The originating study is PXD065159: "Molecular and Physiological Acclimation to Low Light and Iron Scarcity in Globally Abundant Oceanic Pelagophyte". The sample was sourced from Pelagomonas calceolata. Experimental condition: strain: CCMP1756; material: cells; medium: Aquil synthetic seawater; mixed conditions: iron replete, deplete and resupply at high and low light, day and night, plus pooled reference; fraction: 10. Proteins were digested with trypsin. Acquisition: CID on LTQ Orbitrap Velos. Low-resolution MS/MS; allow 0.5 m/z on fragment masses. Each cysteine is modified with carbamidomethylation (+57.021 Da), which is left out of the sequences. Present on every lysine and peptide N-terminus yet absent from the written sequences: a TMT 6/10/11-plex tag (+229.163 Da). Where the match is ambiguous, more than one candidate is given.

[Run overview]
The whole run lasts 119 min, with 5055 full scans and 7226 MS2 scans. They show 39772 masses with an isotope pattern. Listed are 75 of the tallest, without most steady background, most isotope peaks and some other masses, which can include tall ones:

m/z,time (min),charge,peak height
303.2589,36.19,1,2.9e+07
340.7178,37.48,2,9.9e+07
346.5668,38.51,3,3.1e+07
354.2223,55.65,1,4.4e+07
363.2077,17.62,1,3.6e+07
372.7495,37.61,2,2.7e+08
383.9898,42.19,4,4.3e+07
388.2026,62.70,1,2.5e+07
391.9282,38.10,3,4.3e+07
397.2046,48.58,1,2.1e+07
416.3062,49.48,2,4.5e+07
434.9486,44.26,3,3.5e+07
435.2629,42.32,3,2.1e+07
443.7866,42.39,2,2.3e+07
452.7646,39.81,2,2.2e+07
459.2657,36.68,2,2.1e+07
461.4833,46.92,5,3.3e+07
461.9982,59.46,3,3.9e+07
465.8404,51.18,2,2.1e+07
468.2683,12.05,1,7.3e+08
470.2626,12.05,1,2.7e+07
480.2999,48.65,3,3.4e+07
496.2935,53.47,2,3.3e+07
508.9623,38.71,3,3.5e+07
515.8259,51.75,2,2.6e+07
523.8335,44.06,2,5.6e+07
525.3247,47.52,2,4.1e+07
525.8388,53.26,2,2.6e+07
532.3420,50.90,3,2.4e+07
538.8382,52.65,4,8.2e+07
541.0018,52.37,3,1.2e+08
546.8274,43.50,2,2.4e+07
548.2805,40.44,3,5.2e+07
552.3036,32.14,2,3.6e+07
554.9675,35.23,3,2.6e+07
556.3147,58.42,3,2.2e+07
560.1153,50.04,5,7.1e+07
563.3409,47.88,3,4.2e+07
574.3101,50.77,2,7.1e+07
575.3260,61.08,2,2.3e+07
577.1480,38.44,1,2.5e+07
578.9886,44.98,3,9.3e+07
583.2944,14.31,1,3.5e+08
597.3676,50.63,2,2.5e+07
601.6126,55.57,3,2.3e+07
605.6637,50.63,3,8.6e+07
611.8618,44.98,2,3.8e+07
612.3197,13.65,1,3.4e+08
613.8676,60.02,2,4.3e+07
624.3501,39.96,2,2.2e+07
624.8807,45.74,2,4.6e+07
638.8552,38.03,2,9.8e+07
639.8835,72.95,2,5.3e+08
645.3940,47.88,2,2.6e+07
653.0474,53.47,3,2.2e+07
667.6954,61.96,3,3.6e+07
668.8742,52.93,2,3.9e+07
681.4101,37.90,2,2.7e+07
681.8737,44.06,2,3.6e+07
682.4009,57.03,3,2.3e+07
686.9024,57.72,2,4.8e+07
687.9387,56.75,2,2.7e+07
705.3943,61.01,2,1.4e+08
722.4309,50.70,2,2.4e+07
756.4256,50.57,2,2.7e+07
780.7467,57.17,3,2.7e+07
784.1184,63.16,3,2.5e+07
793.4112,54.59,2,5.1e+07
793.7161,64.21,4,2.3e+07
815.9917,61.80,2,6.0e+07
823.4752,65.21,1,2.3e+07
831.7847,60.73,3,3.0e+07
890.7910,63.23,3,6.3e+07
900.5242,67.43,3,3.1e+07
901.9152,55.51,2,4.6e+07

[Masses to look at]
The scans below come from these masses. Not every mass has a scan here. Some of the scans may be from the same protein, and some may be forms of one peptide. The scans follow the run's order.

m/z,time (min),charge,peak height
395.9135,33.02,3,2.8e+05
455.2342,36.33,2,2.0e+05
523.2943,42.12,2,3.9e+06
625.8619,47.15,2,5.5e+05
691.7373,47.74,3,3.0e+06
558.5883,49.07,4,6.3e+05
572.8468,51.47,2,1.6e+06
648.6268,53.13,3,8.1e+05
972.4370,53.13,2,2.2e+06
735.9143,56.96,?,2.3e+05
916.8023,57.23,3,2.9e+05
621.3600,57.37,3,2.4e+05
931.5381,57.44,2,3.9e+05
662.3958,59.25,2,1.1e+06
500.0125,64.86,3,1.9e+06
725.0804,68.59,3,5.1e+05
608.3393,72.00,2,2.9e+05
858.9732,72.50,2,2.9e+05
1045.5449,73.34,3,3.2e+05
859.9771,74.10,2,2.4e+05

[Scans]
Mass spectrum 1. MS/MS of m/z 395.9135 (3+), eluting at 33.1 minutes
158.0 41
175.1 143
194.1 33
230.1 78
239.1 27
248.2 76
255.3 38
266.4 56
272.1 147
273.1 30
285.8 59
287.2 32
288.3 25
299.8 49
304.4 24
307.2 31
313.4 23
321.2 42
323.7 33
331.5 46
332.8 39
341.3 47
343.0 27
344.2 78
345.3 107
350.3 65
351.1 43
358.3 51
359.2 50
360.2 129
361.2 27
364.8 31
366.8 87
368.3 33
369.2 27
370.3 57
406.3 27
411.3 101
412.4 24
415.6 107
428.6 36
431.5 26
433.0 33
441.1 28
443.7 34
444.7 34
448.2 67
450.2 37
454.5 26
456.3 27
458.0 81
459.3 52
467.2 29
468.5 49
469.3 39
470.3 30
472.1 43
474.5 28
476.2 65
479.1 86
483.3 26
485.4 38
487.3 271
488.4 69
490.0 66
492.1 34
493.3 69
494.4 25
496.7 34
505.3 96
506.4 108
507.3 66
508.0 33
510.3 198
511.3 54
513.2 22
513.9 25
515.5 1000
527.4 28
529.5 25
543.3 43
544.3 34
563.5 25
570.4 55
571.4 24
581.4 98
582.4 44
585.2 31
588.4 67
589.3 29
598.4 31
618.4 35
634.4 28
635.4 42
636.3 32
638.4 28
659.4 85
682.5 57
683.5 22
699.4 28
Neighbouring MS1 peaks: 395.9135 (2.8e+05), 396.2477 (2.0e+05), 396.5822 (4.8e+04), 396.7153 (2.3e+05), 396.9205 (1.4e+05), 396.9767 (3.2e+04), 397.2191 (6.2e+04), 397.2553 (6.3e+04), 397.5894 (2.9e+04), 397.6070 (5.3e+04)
Interpretation: GTVTAVRPR [probable]
Annotated peaks:
ion	m/z
y1	175.1
y2	272.1
b1	287.2
a2	360.2
y3-NH3	411.3
y3-NH3 iso1	412.4
b7 2+	458.0
b3	487.3
b3 iso1	488.4
b8 2+	506.4
y4-NH3	510.3
y4-NH3 iso1	511.3
y4	527.4
b4	588.4
b4 iso1	589.3
y5	598.4
b5	659.4
y6	699.4

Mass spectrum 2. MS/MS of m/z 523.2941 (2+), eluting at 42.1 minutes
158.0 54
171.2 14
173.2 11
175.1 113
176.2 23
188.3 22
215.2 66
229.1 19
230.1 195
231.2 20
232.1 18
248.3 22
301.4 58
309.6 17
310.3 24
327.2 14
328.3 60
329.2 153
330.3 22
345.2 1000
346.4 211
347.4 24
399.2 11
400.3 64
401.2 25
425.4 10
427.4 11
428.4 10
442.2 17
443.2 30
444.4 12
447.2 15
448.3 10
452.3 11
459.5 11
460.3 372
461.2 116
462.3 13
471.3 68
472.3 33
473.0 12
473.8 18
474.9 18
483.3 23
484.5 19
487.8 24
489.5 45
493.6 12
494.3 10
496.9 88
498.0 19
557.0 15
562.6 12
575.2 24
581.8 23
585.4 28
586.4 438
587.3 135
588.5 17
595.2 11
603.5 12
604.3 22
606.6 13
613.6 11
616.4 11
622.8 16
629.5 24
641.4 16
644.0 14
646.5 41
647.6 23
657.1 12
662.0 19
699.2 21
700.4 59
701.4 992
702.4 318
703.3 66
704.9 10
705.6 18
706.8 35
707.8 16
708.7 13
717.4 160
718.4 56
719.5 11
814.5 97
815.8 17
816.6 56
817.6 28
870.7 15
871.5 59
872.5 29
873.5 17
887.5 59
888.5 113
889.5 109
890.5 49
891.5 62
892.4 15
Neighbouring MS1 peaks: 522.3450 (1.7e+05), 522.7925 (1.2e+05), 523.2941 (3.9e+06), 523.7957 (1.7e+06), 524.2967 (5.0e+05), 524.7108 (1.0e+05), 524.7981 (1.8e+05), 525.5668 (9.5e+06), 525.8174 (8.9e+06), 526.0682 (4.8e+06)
Interpretation: VAADDLGR [confident]
Annotated peaks:
ion	m/z
y1-NH3	158.0
y1	175.1
a1	301.4
y3-NH3	328.3
b1	329.2
y3	345.2
b2	400.3
y4	460.3
y4 iso1	461.2
b3	471.3
b4	586.4
b4 iso1	587.3
y7-NH3	700.4
b5	701.4
b5 iso1	702.4
y7	717.4
y7 iso1	718.4
b6	814.5
b7	871.5
b7 iso1	872.5

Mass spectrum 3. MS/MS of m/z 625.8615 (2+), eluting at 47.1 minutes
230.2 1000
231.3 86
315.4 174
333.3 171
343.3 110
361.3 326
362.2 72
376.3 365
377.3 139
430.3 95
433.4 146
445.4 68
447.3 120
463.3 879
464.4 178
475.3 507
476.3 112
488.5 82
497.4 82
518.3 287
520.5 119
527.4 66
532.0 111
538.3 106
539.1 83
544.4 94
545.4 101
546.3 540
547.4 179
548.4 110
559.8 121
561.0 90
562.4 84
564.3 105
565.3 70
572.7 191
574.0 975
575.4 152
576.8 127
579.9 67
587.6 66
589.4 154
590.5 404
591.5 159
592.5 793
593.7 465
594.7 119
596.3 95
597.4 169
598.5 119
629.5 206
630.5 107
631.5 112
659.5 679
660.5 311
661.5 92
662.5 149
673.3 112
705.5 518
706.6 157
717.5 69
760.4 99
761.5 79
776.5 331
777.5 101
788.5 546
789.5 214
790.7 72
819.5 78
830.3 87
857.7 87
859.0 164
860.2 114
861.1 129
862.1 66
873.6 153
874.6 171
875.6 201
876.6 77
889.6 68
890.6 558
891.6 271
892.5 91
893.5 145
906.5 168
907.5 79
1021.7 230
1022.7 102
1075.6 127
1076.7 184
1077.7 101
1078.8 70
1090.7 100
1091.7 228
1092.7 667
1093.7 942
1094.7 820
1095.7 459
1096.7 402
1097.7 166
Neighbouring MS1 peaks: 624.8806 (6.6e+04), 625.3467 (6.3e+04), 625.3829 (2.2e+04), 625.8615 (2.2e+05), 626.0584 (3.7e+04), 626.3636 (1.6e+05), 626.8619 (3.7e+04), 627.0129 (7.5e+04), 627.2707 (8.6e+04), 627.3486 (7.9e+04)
Interpretation: MNAIESK [confident]
Annotated peaks:
ion	m/z
a1	333.3
b1	361.3
b1 iso1	362.2
y1	376.3
y2-H2O	445.4
a2	447.3
y2	463.3
y2 iso1	464.4
b2	475.3
b2 iso1	476.3
a3	518.3
b3	546.3
b3 iso1	547.4
y3-NH3	575.4
y3	592.5
b4	659.5
b4 iso1	660.5
y4	705.5
y4 iso1	706.6
y5	776.5
y5 iso1	777.5
b5	788.5
b5 iso1	789.5
y6-NH3	873.6
b6	875.6
b6 iso1	876.6
y6	890.6
y6 iso1	891.6

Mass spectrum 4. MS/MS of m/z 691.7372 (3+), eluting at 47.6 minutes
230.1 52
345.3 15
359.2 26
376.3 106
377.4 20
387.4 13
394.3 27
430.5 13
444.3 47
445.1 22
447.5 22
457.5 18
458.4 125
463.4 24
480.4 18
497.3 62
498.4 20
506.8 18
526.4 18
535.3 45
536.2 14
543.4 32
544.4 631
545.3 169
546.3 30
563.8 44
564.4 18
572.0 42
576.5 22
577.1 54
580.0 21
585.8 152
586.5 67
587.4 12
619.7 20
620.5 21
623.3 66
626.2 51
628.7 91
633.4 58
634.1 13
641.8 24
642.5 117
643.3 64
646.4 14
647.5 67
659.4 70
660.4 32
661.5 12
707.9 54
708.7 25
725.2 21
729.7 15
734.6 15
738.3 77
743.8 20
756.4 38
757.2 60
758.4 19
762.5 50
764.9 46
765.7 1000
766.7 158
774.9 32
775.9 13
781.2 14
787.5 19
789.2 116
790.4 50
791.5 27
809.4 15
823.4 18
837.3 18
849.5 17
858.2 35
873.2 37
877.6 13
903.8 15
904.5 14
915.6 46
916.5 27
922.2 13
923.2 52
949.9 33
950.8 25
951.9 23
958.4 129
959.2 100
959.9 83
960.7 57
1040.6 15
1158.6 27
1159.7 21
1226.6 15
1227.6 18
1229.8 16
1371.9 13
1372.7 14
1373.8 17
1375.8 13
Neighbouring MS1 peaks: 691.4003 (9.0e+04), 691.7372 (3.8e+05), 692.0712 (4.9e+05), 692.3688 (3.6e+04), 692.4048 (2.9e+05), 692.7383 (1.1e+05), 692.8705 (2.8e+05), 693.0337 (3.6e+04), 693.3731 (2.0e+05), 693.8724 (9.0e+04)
Interpretation: EAKQPGTLMDPAK [confident]
Annotated peaks:
ion	m/z
y1	376.3
y1 iso1	377.4
b3 2+	394.3
b4 2+	458.4
b6 2+	535.3
y3	544.4
y3 iso1	545.3
y9 2+	580.0
b7 2+	585.8
b8 2+	642.5
y4	659.4
y4 iso1	660.4
b9 2+	707.9
b10 2+	765.7
y5	790.4
y5 iso1	791.5
y12 2+	858.2
b4	915.6
b4 iso1	916.5
y9	1158.6
y9 iso1	1159.7

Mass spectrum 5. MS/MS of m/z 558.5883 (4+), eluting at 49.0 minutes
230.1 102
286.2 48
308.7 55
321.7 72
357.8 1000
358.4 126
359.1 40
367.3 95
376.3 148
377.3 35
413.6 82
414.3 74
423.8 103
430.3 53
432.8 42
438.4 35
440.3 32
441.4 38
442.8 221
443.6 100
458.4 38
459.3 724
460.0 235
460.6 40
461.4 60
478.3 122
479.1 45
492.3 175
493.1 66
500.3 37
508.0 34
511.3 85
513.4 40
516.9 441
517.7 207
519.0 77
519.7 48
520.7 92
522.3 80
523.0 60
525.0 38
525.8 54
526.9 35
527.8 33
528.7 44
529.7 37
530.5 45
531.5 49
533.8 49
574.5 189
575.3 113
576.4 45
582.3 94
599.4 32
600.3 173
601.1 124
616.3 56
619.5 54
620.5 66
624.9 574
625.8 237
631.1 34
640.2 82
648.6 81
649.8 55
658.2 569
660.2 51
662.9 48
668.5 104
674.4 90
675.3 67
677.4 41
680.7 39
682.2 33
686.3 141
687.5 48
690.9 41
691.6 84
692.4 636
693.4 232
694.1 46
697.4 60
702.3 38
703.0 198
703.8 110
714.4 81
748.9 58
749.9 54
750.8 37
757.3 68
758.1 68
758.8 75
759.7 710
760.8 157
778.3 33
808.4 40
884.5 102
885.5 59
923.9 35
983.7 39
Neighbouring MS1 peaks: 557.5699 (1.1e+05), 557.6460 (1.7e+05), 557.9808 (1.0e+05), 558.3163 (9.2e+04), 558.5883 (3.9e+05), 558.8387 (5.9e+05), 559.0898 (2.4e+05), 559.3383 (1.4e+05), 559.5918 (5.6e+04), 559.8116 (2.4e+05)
Interpretation: RAAADLGVTDDALKK [confident]
Annotated peaks:
ion	m/z
b5 2+	357.8
y2 2+	367.3
y1	376.3
y1 iso1	377.3
b7 2+	442.8
y4 2+	459.3
b8 2+	492.3
b3-NH3	511.3
y5 2+	516.9
y6 2+	574.5
b4-NH3	582.3
b4	599.4
b10 2+	600.3
y7 2+	624.9
b11 2+	658.2
y8 2+	674.4
y9 2+	703.0
b5	714.4
y10 2+	759.7
b7	884.5
b7 iso1	885.5

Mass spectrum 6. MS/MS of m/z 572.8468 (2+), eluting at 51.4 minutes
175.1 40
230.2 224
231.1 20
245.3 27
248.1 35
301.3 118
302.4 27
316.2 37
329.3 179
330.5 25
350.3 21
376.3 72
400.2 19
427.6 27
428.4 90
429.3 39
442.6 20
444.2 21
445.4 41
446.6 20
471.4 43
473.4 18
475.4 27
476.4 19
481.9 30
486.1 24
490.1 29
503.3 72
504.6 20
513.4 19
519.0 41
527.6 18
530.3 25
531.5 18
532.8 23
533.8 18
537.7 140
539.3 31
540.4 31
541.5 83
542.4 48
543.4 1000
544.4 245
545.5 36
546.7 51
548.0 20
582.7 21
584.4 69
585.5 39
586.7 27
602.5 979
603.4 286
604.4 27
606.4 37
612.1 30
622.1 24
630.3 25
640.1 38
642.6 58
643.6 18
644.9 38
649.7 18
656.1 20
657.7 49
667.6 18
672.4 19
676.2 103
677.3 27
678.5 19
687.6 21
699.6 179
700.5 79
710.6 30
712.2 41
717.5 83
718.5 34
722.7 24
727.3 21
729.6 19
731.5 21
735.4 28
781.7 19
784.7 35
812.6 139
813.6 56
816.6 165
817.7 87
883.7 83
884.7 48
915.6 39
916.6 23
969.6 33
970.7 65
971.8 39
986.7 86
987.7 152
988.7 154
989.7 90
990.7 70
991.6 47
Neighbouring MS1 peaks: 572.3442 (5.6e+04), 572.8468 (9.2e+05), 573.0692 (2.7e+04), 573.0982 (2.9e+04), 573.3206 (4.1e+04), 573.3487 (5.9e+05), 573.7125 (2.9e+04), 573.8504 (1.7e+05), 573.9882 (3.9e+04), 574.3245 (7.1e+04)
Interpretation: VVDVGLASR [confident]
Annotated peaks:
ion	m/z
y2-NH3	245.3
a1	301.3
b1	329.3
b2	428.4
y5	503.3
b3	543.4
b3 iso1	544.4
y6-H2O	584.4
y6	602.5
y6 iso1	603.4
b4	642.6
b4 iso1	643.6
b5	699.6
y7	717.5
y7 iso1	718.5
b6	812.6
b6 iso1	813.6
y8	816.6
y8 iso1	817.7
b7	883.7
b7 iso1	884.7
b8	970.7
b8 iso1	971.8

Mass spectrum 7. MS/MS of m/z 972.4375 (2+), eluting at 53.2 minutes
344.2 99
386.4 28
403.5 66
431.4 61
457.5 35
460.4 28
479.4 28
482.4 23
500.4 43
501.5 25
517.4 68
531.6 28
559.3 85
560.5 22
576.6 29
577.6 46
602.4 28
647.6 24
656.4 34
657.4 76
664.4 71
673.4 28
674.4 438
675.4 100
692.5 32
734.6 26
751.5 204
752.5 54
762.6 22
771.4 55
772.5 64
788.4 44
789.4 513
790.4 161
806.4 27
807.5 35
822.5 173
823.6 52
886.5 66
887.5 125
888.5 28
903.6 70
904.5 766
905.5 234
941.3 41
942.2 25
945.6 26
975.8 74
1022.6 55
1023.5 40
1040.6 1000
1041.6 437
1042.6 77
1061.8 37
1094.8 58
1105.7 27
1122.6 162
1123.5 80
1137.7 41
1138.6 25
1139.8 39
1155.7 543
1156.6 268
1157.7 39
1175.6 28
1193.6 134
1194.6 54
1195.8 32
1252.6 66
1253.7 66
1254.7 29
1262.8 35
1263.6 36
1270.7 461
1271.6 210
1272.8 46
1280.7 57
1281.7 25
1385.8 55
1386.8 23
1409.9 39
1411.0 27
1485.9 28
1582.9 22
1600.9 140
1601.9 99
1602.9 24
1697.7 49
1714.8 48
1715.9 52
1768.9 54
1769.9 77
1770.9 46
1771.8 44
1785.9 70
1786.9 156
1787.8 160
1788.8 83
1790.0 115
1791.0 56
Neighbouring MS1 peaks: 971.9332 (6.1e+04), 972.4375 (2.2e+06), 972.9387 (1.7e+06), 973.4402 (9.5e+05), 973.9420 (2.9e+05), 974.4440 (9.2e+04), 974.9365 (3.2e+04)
Interpretation: NSQDDDAFASFGGGGGGR [confident]
Annotated peaks:
ion	m/z
b1	344.2
b2	431.4
y6	460.4
y7-NH3	500.4
y7	517.4
b3	559.3
b3 iso1	560.5
b4-H2O	656.4
b4-NH3	657.4
y8	664.4
b4	674.4
b4 iso1	675.4
y9	751.5
y9 iso1	752.5
b5-H2O	771.4
b5-NH3	772.5
b5	789.4
b5 iso1	790.4
y10	822.5
y10 iso1	823.6
b6-H2O	886.5
b6-NH3	887.5
b6-NH3 iso1	888.5
b6	904.5
b6 iso1	905.5
y12-H2O	1022.6
y12	1040.6
y12 iso1	1041.6
b8	1122.6
b8 iso1	1123.5
y13-H2O	1137.7
y13	1155.7
y13 iso1	1156.6
b9-H2O	1175.6
b9	1193.6
b9 iso1	1194.6
b10-NH3	1263.6
y14	1270.7
y14 iso1	1271.6
b10	1280.7
b10 iso1	1281.7
y15	1385.8
y15 iso1	1386.8
y17	1600.9
y17 iso1	1601.9
b17	1769.9
b17 iso1	1770.9

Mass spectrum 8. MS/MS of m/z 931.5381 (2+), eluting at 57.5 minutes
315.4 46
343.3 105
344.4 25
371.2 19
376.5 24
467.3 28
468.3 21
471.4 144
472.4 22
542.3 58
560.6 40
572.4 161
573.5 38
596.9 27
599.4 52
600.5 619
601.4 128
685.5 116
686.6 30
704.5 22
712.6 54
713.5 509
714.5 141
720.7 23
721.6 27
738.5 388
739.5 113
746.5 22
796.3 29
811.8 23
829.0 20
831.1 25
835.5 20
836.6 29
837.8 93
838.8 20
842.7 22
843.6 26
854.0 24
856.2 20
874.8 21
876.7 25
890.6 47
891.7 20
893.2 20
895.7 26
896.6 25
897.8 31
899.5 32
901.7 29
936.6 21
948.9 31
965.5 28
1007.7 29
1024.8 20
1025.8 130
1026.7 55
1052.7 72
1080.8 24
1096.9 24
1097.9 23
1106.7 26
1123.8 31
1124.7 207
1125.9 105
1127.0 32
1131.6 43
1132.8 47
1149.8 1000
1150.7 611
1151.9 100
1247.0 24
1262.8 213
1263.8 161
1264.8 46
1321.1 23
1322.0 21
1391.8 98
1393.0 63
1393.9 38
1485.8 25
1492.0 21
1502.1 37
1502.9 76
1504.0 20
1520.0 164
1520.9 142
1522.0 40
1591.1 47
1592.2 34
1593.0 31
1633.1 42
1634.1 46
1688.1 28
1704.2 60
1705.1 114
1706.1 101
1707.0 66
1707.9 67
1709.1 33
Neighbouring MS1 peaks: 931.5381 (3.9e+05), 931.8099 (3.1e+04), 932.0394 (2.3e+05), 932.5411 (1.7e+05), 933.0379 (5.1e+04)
Interpretation: IQELPSQVPVGNVPR [confident]
Annotated peaks:
ion	m/z
a1	315.4
b1	343.3
y3	371.2
y4-H2O	467.3
b2	471.4
b2 iso1	472.4
y5	542.3
a3	572.4
b3	600.5
b3 iso1	601.4
a4	685.5
b4	713.5
b4 iso1	714.5
y7	738.5
y7 iso1	739.5
y8	837.8
y8 iso1	838.8
b7-H2O	1007.7
b7	1025.8
b7 iso1	1026.7
y10	1052.7
b8-H2O	1106.7
b8	1124.7
b8 iso1	1125.9
y11-NH3	1132.8
y11	1149.8
y11 iso1	1150.7
y12	1262.8
y12 iso1	1263.8
y13	1391.8
y13 iso1	1393.0
b12	1492.0
y14-NH3	1502.9
y14-NH3 iso1	1504.0
y14	1520.0
y14 iso1	1520.9
b13	1591.1
b13 iso1	1592.2
b14	1688.1

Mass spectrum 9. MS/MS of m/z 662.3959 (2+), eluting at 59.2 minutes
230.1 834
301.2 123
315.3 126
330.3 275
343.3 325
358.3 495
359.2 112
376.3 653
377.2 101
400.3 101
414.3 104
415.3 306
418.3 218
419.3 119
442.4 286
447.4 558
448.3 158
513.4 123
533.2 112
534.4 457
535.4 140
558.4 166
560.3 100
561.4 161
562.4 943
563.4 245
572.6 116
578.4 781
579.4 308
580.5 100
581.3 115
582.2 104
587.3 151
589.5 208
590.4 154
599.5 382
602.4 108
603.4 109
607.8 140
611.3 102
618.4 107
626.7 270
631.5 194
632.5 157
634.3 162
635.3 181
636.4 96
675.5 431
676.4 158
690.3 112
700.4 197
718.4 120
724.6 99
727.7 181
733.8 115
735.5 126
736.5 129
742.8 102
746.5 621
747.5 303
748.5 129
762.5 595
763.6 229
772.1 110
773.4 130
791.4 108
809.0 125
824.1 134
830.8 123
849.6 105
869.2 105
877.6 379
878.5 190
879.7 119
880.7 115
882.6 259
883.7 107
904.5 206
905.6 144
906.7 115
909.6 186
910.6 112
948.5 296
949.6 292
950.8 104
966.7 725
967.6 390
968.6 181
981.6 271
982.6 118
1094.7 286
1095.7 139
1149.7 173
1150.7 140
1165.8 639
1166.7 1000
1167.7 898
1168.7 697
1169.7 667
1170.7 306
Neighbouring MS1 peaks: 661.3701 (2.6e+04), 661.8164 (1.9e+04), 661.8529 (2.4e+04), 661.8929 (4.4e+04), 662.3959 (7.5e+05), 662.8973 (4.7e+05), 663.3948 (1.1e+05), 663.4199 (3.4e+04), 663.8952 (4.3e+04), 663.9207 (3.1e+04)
Interpretation: QGFLAMAK [confident]
Annotated peaks:
ion	m/z
a1	330.3
b1	358.3
b1 iso1	359.2
y1	376.3
y1 iso1	377.2
b2	415.3
y2	447.4
y2 iso1	448.3
a3	534.4
b3	562.4
b3 iso1	563.4
y3	578.4
y3 iso1	579.4
b4	675.5
b4 iso1	676.4
b5	746.5
b5 iso1	747.5
y5	762.5
y5 iso1	763.6
b6	877.6
b6 iso1	878.5
y6	909.6
y6 iso1	910.6
b7	948.5
y7	966.7
y7 iso1	967.6

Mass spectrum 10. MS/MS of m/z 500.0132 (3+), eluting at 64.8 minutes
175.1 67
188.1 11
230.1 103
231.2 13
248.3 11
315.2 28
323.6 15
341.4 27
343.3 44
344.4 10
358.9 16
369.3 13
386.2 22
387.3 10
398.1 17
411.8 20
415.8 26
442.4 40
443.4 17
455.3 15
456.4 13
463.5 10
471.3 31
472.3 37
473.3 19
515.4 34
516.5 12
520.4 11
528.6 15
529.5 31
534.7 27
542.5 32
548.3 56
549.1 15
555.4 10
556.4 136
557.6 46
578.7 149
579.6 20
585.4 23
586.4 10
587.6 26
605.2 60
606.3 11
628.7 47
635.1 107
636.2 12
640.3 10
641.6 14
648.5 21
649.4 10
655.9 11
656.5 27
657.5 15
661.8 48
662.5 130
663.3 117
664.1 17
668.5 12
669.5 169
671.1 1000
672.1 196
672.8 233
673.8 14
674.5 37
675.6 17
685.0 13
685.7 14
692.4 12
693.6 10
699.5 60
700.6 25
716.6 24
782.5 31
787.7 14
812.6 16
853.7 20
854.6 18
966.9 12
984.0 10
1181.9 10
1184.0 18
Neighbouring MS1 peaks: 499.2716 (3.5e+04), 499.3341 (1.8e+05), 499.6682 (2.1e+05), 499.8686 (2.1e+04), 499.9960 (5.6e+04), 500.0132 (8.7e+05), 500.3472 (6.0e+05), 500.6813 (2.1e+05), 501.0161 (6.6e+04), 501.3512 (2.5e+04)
Interpretation: LVNLLALKR [confident]
Annotated peaks:
ion	m/z
y1	175.1
a1	315.2
b1	343.3
y5 2+	415.8
b2	442.4
y2-NH3	515.4
y2-NH3 iso1	516.5
b3	556.4
b3 iso1	557.6
y8 2+	578.7
b8 2+	662.5
b4	669.5
y4-NH3	699.5
y4-NH3 iso1	700.6
y4	716.6
b5	782.5

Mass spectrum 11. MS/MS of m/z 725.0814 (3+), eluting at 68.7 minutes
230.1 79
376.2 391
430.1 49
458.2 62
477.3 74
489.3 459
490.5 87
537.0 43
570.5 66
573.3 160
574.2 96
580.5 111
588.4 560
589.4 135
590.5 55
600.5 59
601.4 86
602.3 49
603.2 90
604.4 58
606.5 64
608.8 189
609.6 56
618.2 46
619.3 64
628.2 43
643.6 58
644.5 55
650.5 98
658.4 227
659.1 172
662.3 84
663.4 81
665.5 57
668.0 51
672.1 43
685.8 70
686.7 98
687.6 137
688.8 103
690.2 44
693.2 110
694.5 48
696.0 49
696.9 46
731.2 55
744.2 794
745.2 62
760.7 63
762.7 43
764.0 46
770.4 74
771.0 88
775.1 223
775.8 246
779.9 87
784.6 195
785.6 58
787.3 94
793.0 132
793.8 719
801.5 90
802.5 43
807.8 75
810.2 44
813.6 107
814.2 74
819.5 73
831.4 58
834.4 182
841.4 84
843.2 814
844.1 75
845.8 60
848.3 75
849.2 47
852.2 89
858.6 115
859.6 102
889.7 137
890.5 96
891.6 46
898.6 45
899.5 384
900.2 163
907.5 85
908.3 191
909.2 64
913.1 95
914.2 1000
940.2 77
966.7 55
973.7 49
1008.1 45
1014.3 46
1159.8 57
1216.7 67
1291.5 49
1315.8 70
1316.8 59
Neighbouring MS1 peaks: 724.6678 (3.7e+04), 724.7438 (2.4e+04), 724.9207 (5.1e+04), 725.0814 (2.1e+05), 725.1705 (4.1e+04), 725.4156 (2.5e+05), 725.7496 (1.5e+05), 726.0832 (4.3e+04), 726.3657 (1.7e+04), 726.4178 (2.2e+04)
Interpretation: LMEVVGDDAGVNGVVLK [confident]
Annotated peaks:
ion	m/z
y1	376.2
y2	489.3
y2 iso1	490.5
b9 2+	580.5
y3	588.4
y3 iso1	589.4
b3	603.2
b10 2+	608.8
y11 2+ or b11 2+	658.4
y12 2+	686.7
y4	687.6
b13 2+	744.2
b14-H2O 2+	784.6
b14 2+	793.8
b5	801.5
b5 iso1	802.5
b15 2+	843.2
y6 or b6	858.6
b16 2+	899.5
b7	973.7
b9	1159.8
b10	1216.7

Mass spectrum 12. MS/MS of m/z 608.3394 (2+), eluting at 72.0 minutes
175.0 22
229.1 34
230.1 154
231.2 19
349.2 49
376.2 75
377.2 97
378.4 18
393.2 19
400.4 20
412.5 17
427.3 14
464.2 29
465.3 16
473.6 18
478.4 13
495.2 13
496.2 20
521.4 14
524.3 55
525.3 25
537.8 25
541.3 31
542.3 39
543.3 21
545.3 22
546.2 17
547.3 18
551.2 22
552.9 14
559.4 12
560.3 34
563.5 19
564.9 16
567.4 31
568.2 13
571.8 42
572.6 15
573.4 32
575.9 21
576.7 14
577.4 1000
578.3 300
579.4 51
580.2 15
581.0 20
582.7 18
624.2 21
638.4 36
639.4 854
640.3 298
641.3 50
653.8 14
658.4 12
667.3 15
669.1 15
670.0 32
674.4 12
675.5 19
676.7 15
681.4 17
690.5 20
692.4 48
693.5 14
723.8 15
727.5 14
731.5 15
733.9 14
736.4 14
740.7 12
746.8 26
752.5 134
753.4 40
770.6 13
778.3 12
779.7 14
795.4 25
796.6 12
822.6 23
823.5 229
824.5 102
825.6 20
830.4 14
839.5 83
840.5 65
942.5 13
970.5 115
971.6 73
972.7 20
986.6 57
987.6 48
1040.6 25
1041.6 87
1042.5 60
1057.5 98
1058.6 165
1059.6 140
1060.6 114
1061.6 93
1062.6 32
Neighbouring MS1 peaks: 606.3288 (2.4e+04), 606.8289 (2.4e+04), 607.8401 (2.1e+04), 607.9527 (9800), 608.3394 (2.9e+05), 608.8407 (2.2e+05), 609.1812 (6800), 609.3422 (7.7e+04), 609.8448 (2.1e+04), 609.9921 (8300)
Interpretation: FFDLAFAR [confident]
Annotated peaks:
ion	m/z
y1	175.0
y2-NH3	229.1
a1	349.2
y3-NH3	376.2
b1	377.2
b1 iso1	378.4
y4	464.2
b2	524.3
b2 iso1	525.3
y5-NH3	560.3
y5	577.4
y5 iso1	578.3
b3	639.4
b3 iso1	640.3
y6	692.4
y6 iso1	693.5
b4	752.5
b4 iso1	753.4
b5	823.5
b5 iso1	824.5
y7	839.5
b6	970.5
b6 iso1	971.6
b7	1041.6
b7 iso1	1042.5

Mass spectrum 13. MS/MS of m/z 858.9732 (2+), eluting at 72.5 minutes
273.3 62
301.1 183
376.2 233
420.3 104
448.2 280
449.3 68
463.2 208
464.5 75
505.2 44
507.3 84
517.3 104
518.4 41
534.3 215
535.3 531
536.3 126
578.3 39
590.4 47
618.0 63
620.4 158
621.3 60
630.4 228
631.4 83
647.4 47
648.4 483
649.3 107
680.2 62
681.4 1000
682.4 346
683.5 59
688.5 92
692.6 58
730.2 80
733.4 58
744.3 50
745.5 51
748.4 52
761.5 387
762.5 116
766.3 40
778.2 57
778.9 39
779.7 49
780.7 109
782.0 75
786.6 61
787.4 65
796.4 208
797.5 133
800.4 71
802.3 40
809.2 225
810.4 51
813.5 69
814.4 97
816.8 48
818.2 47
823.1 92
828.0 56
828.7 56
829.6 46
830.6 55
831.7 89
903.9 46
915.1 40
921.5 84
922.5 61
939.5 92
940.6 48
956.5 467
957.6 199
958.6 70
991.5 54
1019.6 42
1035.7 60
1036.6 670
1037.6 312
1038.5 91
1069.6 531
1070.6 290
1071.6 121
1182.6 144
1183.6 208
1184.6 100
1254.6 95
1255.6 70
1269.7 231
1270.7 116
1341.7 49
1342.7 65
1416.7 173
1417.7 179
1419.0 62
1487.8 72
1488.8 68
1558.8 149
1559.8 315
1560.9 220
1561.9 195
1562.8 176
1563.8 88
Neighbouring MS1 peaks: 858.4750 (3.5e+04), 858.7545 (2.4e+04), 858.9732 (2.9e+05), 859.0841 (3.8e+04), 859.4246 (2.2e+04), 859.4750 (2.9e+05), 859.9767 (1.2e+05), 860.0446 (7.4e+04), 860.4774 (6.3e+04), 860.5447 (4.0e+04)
Interpretation: AFSILCDFASK [confident]
Annotated peaks:
ion	m/z
a1	273.3
b1	301.1
y1	376.2
a2	420.3
b2	448.2
b2 iso1	449.3
y2	463.2
a3	507.3
b3-H2O or y3-NH3	517.3
y3	534.3
b3	535.3
b3 iso1	536.3
a4	620.4
b4-H2O	630.4
b4-H2O iso1	631.4
b4	648.4
b4 iso1	649.3
y4	681.4
y4 iso1	682.4
a5	733.4
b5	761.5
b5 iso1	762.5
y5	796.4
y5 iso1	797.5
b6	921.5
b6 iso1	922.5
y6-NH3	939.5
y6-NH3 iso1	940.6
y6	956.5
y6 iso1	957.6
b7	1036.6
b7 iso1	1037.6
y7	1069.6
y7 iso1	1070.6
y8	1182.6
b8	1183.6
b8 iso1	1184.6
b9	1254.6
b9 iso1	1255.6
y9	1269.7
y9 iso1	1270.7
b10	1341.7
y10	1416.7
y10 iso1	1417.7

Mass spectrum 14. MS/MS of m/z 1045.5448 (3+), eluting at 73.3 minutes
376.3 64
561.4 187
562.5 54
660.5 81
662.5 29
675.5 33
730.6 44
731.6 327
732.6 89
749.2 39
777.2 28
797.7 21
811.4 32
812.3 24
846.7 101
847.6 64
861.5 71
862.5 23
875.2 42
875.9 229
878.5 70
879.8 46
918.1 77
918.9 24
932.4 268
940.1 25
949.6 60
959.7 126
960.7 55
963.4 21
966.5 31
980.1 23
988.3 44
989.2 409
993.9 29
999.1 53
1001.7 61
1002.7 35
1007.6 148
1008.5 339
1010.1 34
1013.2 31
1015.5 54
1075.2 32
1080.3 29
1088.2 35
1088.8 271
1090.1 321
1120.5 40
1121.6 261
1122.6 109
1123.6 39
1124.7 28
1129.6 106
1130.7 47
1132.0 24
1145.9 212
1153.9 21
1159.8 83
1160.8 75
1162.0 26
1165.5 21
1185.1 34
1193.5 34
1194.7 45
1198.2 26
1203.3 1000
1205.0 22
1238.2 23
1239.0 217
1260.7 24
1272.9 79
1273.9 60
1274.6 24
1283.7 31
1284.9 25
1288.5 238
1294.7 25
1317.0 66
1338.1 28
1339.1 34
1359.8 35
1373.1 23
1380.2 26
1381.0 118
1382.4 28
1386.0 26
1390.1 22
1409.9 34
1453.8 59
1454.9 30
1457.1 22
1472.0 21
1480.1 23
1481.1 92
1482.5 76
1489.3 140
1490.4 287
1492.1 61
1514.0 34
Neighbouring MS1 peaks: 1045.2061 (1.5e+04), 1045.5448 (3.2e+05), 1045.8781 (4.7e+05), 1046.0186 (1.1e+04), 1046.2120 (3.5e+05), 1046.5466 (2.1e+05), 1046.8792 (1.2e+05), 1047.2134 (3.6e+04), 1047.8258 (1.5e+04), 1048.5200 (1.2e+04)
Interpretation: SGSSGGSEAGDRVMNQILAEIDAVGQK [confident]
Annotated peaks:
ion	m/z
y1	376.3
y3	561.4
y3 iso1	562.5
y4	660.5
b6	662.5
y5	731.6
y5 iso1	732.6
b15 2+	811.4
y6	846.7
y6 iso1	847.6
b8	878.5
b9	949.6
y7	959.7
y7 iso1	960.7
y16 2+	1007.6
y8 or b20 2+	1088.8
b11	1121.6
b11 iso1	1122.6
y19 2+	1129.6
y9	1159.8
y9 iso1	1160.8
b23 2+	1238.2
b12-NH3	1260.7
y10	1272.9
y10 iso1	1273.9
y11	1386.0
y26 2+	1409.9
y12	1514.0

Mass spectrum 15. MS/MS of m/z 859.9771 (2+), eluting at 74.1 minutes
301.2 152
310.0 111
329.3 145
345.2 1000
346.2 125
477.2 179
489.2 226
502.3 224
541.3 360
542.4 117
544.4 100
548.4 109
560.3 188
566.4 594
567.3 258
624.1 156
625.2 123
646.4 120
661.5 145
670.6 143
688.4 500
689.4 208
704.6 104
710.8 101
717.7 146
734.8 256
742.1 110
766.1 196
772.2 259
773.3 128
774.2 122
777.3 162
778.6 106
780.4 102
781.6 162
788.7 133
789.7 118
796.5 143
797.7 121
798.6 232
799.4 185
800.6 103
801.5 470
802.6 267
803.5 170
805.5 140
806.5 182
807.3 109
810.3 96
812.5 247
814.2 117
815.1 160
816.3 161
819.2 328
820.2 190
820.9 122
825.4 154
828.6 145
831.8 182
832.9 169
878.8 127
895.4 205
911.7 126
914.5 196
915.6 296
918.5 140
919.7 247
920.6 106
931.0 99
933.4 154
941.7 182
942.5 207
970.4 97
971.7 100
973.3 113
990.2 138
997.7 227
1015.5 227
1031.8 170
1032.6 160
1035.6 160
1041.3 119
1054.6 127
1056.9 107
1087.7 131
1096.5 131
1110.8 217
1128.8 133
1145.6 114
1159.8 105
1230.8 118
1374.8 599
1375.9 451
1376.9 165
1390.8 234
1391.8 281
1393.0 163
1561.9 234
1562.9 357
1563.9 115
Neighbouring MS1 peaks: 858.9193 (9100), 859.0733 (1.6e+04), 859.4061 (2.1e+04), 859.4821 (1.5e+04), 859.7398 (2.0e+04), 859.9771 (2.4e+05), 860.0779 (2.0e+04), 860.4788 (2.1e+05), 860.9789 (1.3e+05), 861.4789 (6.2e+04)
Interpretation: VCAQLLTLMDGLR [confident]
Annotated peaks:
ion	m/z
a1	301.2
b1	329.3
y3	345.2
b2	489.2
b3	560.3
b4	688.4
b4 iso1	689.4
y6	704.6
b5	801.5
b5 iso1	802.6
y7	805.5
b6	914.5
y8	918.5
b7-H2O	997.7
b7	1015.5
y9	1031.8
b8	1128.8
y10	1159.8
y11	1230.8
b10	1374.8
b10 iso1	1375.9
y12	1390.8

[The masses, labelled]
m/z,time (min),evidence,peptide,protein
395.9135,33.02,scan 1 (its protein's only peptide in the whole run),GTVTAVRPR,Cold-shock domain-containing protein (A0A8J2SET9) (rests on one peptide)
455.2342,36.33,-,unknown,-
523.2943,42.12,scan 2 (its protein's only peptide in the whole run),VAADDLGR,T-complex protein 1 subunit eta (A0A8J2SMC1) (rests on one peptide)
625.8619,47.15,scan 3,MNAIESK,Uncharacterized protein (A0A8J2SFD1)
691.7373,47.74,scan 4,EAKQPGTLMDPAK,EF-hand domain-containing protein (A0A7S3ZKV8)
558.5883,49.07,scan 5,RAAADLGVTDDALKK,EF-hand domain-containing protein (A0A7S3ZKV8)
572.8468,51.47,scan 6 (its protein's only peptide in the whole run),VVDVGLASR,NOT2/NOT3/NOT5 C-terminal domain-containing protein (A0A8J2SZ99) (rests on one peptide)
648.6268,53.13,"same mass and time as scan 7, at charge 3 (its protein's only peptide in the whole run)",NSQDDDAFASFGGGGGGR,CCHC-type domain-containing protein (A0A8J2WUY9) (rests on one peptide)
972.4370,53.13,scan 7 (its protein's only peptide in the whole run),NSQDDDAFASFGGGGGGR,CCHC-type domain-containing protein (A0A8J2WUY9) (rests on one peptide)
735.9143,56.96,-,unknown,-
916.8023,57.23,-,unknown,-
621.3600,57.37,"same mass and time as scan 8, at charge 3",IQELPSQVPVGNVPR,MCM7
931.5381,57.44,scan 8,IQELPSQVPVGNVPR,MCM7
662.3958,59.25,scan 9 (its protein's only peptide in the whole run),QGFLAMAK,Uncharacterized protein (A0A8J2SFF2) (rests on one peptide)
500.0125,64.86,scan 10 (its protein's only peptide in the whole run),LVNLLALKR,C2 domain-containing protein (A0A8J2SQ15) (rests on one peptide)
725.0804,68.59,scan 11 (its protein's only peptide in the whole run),LMEVVGDDAGVNGVVLK,FAD/NAD(P)-binding domain-containing protein (A0A8J2SFA7) (rests on one peptide)
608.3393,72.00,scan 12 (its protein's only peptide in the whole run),FFDLAFAR,Uncharacterized protein (A0A7S3ZNE4) (rests on one peptide)
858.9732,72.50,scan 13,AFSILCDFASK,MCM7
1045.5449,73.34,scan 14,SGSSGGSEAGDRVMNQILAEIDAVGQK,AAA+ ATPase domain-containing protein (A0A7S3ZZS0)
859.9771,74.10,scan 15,VCAQLLTLMDGLR,AAA+ ATPase domain-containing protein (A0A7S3ZZS0)

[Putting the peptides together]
- Scans 4 and 5: 2 peptides of EF-hand domain-containing protein (PCAL00307_LOCUS1949, A0A7S3ZKV8). These scans cover residues 81-95 and 121-133 of its 217 residues.
- Scans 8 and 13: 2 peptides of DNA replication licensing factor MCM7 (MCM7, A0A7S3ZW66). These scans cover residues 214-228 and 638-648 of its 698 residues.
- Scans 14 and 15: 2 peptides of AAA+ ATPase domain-containing protein (PCAL00307_LOCUS14147, A0A7S3ZZS0). These scans cover residues 410-422 and 692-718 of its 892 residues.